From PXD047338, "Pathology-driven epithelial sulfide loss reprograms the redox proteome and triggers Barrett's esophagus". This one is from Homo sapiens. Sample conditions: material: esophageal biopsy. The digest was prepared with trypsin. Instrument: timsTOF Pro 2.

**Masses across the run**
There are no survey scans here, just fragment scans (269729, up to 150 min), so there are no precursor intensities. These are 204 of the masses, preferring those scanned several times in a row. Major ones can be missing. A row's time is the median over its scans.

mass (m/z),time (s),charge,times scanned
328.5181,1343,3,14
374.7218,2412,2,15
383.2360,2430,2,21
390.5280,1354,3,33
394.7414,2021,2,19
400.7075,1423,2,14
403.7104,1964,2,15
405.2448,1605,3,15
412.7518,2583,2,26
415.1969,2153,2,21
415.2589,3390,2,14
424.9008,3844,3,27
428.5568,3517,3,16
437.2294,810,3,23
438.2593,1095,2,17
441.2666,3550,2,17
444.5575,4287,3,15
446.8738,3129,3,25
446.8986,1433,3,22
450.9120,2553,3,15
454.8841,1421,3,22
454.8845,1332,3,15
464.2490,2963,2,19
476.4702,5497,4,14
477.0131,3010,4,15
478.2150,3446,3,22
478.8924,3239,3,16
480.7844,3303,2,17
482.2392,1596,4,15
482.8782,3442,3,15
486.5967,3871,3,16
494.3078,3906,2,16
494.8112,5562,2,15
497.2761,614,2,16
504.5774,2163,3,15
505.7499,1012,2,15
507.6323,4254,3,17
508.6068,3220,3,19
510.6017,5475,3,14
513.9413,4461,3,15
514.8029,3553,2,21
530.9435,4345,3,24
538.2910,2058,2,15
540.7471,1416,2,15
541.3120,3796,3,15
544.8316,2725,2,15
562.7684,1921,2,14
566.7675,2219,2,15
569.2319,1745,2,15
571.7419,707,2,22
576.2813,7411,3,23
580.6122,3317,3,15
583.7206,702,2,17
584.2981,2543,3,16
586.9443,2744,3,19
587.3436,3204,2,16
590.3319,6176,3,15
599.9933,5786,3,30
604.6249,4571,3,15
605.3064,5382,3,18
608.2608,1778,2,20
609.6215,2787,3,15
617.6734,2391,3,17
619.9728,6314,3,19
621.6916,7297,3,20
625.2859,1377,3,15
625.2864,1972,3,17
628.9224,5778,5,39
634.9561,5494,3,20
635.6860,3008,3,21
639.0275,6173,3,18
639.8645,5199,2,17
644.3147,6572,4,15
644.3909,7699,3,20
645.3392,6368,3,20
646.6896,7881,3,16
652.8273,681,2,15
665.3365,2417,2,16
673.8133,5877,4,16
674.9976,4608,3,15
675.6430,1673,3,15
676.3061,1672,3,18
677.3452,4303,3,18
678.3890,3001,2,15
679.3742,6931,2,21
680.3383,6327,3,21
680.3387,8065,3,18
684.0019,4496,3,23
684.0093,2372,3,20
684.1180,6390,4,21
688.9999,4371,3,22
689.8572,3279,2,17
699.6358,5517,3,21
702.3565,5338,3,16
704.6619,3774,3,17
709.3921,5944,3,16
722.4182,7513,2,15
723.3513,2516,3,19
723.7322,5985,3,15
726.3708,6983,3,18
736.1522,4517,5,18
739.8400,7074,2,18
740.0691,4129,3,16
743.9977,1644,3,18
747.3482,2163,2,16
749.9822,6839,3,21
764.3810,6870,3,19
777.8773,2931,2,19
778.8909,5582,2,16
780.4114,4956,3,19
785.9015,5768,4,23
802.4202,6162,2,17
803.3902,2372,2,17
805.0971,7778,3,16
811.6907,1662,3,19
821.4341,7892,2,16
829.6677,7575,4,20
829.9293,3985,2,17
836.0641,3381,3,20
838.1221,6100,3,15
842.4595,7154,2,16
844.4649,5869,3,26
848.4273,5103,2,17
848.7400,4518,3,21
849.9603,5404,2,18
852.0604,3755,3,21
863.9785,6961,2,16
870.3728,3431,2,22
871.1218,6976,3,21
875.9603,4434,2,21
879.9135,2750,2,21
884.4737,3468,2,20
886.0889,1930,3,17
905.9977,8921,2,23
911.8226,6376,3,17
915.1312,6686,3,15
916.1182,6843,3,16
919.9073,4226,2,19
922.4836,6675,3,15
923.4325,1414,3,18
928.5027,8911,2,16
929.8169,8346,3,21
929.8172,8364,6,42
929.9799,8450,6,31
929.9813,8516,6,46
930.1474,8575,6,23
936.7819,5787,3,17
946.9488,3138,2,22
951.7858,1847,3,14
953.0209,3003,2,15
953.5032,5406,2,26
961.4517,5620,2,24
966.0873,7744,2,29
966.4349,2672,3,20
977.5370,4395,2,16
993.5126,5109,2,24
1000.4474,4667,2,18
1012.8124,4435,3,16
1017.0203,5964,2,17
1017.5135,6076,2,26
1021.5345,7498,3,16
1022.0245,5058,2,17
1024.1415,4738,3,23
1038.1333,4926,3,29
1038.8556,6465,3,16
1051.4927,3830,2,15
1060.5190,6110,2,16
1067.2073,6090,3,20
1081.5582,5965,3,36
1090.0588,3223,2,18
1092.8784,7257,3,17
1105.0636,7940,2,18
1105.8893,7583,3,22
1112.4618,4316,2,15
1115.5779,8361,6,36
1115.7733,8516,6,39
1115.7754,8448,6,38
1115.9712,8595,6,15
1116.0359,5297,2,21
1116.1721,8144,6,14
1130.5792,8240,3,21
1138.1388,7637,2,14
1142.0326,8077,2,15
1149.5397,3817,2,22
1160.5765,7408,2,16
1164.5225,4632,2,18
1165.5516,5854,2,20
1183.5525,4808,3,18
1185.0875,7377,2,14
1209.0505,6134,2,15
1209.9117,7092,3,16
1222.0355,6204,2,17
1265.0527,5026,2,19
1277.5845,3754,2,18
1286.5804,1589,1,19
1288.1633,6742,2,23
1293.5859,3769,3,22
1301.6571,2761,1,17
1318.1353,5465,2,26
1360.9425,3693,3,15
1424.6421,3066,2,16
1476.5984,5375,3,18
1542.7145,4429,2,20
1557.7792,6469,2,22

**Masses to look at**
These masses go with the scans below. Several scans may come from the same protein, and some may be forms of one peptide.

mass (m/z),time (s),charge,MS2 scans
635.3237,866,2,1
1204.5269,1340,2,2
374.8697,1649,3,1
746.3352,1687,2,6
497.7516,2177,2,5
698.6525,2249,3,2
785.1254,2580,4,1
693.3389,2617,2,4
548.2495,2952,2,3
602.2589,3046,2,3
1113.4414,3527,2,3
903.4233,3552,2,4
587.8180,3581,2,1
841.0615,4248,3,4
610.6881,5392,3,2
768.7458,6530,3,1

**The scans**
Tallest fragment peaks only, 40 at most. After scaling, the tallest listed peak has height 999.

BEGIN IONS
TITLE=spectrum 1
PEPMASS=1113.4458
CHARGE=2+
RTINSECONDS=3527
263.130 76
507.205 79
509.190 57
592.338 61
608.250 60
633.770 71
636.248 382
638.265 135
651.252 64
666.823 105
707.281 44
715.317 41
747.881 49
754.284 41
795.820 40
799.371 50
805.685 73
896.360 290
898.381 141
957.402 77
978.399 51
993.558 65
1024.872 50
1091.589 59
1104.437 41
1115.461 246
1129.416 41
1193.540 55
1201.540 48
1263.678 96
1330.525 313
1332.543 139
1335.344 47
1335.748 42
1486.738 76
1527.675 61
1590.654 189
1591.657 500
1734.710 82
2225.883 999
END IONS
Explained peaks:
mz,ion
507.21,b4
608.25,a5
636.25,b5
795.82,y14++
799.37,y7
896.36,b7
1104.44,precursor-H2O++
1330.53,y12
1590.65,y14
2225.88,precursor
Top candidate: VEDYEPYPDDGM[Oxidation]GYGDYPK
Confidence: toss-up, 60%

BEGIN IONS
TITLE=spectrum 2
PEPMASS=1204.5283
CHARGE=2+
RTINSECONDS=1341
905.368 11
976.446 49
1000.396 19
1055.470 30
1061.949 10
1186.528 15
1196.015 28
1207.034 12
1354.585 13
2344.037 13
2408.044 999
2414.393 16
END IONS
Explained peaks:
mz,ion
1055.47,y10
1196.02,precursor-NH3++
2408.04,precursor
Top candidate: SSLSGQSSM[Oxidation]SGQTVSTTDSSTSNR
Confidence: toss-up, 60%

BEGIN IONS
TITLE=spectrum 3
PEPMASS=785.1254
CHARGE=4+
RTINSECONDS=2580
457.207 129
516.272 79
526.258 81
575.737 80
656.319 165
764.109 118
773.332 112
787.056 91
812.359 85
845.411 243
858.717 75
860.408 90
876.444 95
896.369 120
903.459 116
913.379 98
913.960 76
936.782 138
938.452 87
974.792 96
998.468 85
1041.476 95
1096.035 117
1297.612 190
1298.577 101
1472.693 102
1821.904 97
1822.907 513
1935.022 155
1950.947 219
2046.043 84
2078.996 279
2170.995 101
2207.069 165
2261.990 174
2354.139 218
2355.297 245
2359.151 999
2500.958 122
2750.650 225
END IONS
Explained peaks:
mz,ion
526.26,b5-H2O
773.33,b7
812.36,b8-H2O
845.41,y7
876.44,y15++
913.38,b9-H2O
936.78,y25+++
974.79,y26+++
1041.48,b10-H2O
1297.61,y23++
1298.58,b12-NH3
1822.91,y16
1950.95,y17
2079.00,y18
2207.07,y19
Top candidate: NTNTINN[Deamidated]GTQQQAQSM[Oxidation]TTTIKPGDDWKK
Confidence: likely, 75%
Not ruled out: NTNTIN[Deamidated]NGTQQQAQSM[Oxidation]TTTIKPGDDWKK [long shot, 10%]

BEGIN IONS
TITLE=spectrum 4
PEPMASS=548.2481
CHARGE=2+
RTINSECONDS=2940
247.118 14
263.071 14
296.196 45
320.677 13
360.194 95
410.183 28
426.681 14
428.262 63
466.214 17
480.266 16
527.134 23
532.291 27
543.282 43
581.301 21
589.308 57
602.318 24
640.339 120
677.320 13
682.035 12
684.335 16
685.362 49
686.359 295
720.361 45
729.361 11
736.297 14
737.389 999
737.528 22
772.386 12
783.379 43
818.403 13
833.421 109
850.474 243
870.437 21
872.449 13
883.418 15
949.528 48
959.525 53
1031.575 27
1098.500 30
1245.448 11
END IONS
Explained peaks:
mz,ion
263.07,b2
532.29,y4
589.31,y5
686.36,y6
833.42,y7
Top candidate: DM[Oxidation]FPGPYPR
Confidence: near certain, 99%

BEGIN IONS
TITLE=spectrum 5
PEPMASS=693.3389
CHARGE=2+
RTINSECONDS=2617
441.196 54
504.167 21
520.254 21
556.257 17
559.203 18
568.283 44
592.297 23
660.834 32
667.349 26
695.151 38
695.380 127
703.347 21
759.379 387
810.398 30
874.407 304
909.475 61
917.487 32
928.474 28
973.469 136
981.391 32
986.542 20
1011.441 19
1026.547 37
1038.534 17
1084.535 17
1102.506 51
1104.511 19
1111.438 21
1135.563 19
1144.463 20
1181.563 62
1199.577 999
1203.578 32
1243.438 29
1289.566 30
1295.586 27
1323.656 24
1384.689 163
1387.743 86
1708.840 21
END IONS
Explained peaks:
mz,ion
441.20,int(PEVD)
520.25,y4
695.38,y7-CH4SO
759.38,y7
874.41,y8
909.48,y9-CH4SO
973.47,y9
1102.51,y10
1181.56,y11-H2O
1199.58,y11
Top candidate: SVPEVDPAATM[Oxidation]PR
Confidence: near certain, 99%

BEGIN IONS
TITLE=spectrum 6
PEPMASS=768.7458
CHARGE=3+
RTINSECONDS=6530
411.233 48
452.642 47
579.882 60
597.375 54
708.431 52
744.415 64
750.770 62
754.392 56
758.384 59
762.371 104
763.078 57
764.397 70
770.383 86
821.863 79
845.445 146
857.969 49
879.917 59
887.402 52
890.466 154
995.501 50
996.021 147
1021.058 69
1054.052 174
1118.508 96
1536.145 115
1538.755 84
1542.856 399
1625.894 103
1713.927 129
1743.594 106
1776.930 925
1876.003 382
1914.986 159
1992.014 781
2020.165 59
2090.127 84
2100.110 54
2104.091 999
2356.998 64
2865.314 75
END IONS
Explained peaks:
mz,ion
762.37,b7
763.08,precursor-NH3+++
845.45,y15++
996.02,y18++
1542.86,y14
1625.89,y15-CH4SO
1776.93,y16
1876.00,y17
2104.09,y19
Top candidate: SILDVSM[Oxidation]GAQEPSRPLFSLIK
Confidence: very likely, 90%

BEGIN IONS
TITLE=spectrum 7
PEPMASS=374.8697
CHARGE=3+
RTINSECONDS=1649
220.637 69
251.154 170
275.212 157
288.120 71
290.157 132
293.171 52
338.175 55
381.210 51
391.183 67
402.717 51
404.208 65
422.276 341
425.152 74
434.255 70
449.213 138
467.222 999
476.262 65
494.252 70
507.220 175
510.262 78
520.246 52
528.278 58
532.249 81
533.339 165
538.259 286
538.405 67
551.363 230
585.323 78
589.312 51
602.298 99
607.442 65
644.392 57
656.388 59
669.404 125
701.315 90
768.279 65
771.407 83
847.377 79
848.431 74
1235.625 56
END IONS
Explained peaks:
mz,ion
251.15,b2
275.21,y2
288.12,int(TDA)
293.17,y4++
422.28,y3
449.21,b4-H2O
467.22,b4
520.25,b5-H2O
538.26,b5
656.39,y5
701.32,b6
771.41,y6
Top candidate: HLTDAYFKK
Confidence: near certain, 99%

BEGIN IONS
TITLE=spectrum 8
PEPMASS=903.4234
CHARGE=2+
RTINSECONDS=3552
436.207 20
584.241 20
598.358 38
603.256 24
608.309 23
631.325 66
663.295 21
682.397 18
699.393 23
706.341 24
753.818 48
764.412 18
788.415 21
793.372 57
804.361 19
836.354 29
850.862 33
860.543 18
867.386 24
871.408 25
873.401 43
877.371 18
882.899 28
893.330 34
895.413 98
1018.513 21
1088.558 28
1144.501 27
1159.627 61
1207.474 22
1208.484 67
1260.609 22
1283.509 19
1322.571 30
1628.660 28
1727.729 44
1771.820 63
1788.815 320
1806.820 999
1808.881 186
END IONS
Explained peaks:
mz,ion
598.36,b6
699.39,b7
753.82,y13++
893.33,y7
1208.48,y10
Top candidate: TVVGQITVDM[Dioxidation]M[Oxidation]YGGMR
Confidence: long shot, 15%
Not ruled out: TVVGQITVDM[Dioxidation]MYGGM[Oxidation]R [long shot, 10%]; TVVGQITVDMM[Oxidation]YGGM[Dioxidation]R [long shot, 5%]

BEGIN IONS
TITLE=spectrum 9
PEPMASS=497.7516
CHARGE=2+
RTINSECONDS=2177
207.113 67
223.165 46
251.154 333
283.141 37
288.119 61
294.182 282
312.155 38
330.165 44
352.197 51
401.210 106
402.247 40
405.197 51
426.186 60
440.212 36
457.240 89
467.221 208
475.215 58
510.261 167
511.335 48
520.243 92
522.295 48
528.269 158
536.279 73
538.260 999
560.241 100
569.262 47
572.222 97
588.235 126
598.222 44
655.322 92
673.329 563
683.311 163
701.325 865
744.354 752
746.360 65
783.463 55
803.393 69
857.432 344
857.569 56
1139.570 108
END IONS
Against scan 7, the neutral mass is about 128.10 Da lighter. Recurring here: that scan's b2, b4, b5 and b6. Shifted by that mass: scan 7's y3 to 294.18 (y2 here).
Explained peaks:
mz,ion
251.15,b2
288.12,int(TDA)
294.18,y2
312.16,int(LTD-H2O)
330.17,int(LTD)
352.20,b3
440.21,y3-NH3
457.24,y3
467.22,b4
520.24,b5-H2O
538.26,b5
673.33,a6
683.31,b6-H2O
701.33,b6
744.35,y6
857.43,y7
Top candidate: HLTDAYFK
Confidence: near certain, 99%

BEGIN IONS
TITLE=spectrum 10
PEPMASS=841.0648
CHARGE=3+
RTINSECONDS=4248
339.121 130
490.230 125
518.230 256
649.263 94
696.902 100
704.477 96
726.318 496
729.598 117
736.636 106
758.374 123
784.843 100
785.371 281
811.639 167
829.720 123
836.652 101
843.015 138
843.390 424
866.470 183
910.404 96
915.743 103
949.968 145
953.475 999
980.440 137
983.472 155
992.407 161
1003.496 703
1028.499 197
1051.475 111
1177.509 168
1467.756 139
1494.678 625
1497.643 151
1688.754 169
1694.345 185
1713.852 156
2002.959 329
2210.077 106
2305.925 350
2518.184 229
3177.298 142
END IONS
Explained peaks:
mz,ion
490.23,a5
518.23,b5
785.37,y8
843.39,b8
953.48,y10
1494.68,y15
1497.64,b14
Top candidate: AAEM[Oxidation]VPDLPSPPM[Oxidation]EAPAPASNPSGR
Confidence: toss-up, 60%

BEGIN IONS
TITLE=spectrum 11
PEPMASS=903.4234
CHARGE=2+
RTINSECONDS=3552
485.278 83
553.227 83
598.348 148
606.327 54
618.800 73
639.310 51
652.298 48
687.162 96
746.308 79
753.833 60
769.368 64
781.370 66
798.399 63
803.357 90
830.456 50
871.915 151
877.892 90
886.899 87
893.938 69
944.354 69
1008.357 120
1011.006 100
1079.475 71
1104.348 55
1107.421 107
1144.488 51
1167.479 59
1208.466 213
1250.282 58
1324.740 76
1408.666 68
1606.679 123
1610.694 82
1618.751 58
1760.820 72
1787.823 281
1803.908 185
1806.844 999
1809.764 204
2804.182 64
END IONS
Explained peaks:
mz,ion
485.28,b5
598.35,b6
746.31,y6
753.83,y13++
803.36,y14++
944.35,y8-CH4SO
1008.36,y8
1107.42,y9
1208.47,y10
Top candidate: TVVGQITVDM[Oxidation]M[Dioxidation]YGGMR
Confidence: long shot, 20%
Not ruled out: TVVGQITVDM[Oxidation]MYGGM[Dioxidation]R [long shot, 15%]

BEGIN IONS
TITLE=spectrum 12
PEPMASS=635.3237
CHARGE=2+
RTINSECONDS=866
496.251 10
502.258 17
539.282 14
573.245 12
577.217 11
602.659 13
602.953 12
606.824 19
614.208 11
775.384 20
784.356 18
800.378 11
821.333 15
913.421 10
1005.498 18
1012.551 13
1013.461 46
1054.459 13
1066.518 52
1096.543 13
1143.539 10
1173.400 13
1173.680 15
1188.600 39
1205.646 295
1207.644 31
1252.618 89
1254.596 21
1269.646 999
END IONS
Explained peaks:
mz,ion
1013.46,y9
1066.52,b9
1269.65,precursor
Top candidate: KKFM[Oxidation]GTELN[Deamidated]GK
Confidence: long shot, 30%

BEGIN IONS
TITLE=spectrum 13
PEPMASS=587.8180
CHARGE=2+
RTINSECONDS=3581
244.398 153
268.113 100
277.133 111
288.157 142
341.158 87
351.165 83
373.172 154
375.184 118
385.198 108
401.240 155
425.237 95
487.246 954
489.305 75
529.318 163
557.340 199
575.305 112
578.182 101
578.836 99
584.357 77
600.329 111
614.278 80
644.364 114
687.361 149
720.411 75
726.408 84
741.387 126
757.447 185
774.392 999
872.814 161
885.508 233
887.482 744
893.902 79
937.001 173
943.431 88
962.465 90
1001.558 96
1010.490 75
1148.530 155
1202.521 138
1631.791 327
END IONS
Explained peaks: none made
Top candidate: not identified

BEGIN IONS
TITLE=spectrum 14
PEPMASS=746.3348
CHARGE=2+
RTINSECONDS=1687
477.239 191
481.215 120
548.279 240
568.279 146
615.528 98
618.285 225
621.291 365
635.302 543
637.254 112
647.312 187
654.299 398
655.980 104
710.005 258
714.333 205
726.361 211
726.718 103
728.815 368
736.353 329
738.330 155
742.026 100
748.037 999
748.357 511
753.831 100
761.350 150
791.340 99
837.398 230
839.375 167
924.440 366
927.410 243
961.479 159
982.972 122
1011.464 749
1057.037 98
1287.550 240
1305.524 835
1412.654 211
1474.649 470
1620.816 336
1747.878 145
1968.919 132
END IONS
Explained peaks:
mz,ion
477.24,y5
481.22,b4
548.28,y6
618.29,y7-NH3
635.30,y7
637.25,b6-H2O
714.33,precursor-CH4SO++
736.35,y8
837.40,y9
839.38,b8-H2O
924.44,y10
1011.46,y11
1287.55,y13-H2O
Top candidate: SVFM[Oxidation]SSTTSASGTGR
Confidence: near certain, 99%

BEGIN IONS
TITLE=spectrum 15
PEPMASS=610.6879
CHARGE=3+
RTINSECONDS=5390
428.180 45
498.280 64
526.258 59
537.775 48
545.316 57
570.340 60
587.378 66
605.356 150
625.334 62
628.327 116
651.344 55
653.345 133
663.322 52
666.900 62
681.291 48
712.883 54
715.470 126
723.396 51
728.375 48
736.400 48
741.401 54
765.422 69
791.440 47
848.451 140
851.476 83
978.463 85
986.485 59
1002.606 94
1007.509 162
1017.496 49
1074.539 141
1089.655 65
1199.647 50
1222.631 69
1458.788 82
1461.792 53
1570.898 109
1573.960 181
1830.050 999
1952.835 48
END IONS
Explained peaks:
mz,ion
570.34,y5-NH3
587.38,y5
628.33,b5
715.47,y6
723.40,b6-H2O
736.40,b13++
741.40,b6
851.48,y15++
1002.61,y9
1089.66,y10
1570.90,b14
1830.05,precursor
Top candidate: KELQELSSSIKDLVLK
Confidence: near certain, 99%

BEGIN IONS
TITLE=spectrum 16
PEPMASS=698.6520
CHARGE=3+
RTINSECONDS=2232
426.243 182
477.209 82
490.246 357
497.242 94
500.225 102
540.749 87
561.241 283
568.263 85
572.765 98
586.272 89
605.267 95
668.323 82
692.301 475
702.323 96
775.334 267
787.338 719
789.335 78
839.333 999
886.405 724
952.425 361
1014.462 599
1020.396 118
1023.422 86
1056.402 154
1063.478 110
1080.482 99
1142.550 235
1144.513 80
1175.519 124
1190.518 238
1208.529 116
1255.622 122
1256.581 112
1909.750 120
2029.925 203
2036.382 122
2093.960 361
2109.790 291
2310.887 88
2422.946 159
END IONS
Explained peaks:
mz,ion
497.24,b5-CH4SO
540.75,y9++
561.24,b5
787.34,b7
839.33,y7
886.41,b8
952.43,y8
1014.46,b9
1080.48,y9
1190.52,y10-H2O
1208.53,y10
1255.62,b11
Top candidate: RAM[Oxidation]ADPEVQQIMSDPAM[Dioxidation]R
Confidence: long shot, 20%
Not ruled out: RAM[Oxidation]ADPEVQQIM[Dioxidation]SDPAMR [long shot, 20%]

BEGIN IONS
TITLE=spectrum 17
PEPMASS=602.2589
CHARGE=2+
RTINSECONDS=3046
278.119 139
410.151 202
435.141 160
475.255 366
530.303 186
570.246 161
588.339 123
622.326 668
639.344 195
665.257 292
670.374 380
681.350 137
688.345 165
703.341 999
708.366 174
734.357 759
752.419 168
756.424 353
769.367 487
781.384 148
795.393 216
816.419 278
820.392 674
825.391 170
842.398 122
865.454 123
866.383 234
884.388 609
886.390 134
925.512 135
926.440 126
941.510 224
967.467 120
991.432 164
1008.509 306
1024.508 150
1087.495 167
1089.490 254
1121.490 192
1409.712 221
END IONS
Explained peaks:
mz,ion
475.26,y4
622.33,y5
665.26,b6-CH4SO
769.37,y6
820.39,y7-CH4SO
866.38,y7-H2O
884.39,y7
967.47,y8-CH4SO
Top candidate: DGFDM[Oxidation]FAQTR
Confidence: very likely, 90%

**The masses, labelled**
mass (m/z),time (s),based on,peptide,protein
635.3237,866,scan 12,KKFM[Oxidation]GTELN[Deamidated]GK (only a guess),"PHGDH, if the peptide is right"
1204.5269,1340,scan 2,SSLSGQSSM[Oxidation]SGQTVSTTDSSTSNR (uncertain),"SASH1, if the peptide is right"
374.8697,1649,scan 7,HLTDAYFKK,RPL6
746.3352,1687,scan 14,SVFM[Oxidation]SSTTSASGTGR,UFL1
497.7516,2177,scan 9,HLTDAYFK,RPL6
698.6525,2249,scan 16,RAM[Oxidation]ADPEVQQIMSDPAM[Dioxidation]R (only a guess),"STIP1, if the peptide is right"
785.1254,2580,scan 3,NTNTINN[Deamidated]GTQQQAQSM[Oxidation]TTTIKPGDDWKK (site uncertain),DDX6
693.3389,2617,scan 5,SVPEVDPAATM[Oxidation]PR,TOM1L2
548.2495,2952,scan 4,DM[Oxidation]FPGPYPR,NDUFB8
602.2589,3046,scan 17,DGFDM[Oxidation]FAQTR,TOM1L2
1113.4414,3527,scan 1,VEDYEPYPDDGM[Oxidation]GYGDYPK (uncertain),"NDUFB8, if the peptide is right"
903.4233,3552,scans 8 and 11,TVVGQITVDM[Oxidation]M[Dioxidation]YGGMR (only a guess),"CS, if the peptide is right"
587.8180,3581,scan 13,unassigned,-
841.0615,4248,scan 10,AAEM[Oxidation]VPDLPSPPM[Oxidation]EAPAPASNPSGR (uncertain),"TOM1L2, if the peptide is right"
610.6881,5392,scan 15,KELQELSSSIKDLVLK,UFL1
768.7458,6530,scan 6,SILDVSM[Oxidation]GAQEPSRPLFSLIK,TNFAIP2

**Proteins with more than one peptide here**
- Scans 5 and 17: 2 peptides of TOM1-like protein 2 (TOM1L2, Q6ZVM7). These scans cover residues 168-180 and 382-391 of its 507 residues. Scan 10 may belong here too.
- Scans 7 and 9: 2 peptides of Large ribosomal subunit protein eL6 (RPL6, Q02878). These scans cover residues 211-219 of its 288 residues.
- Scans 14 and 15: 2 peptides of E3 UFM1-protein ligase 1 (UFL1, O94874). These scans cover residues 519-533 and 770-785 of its 794 residues.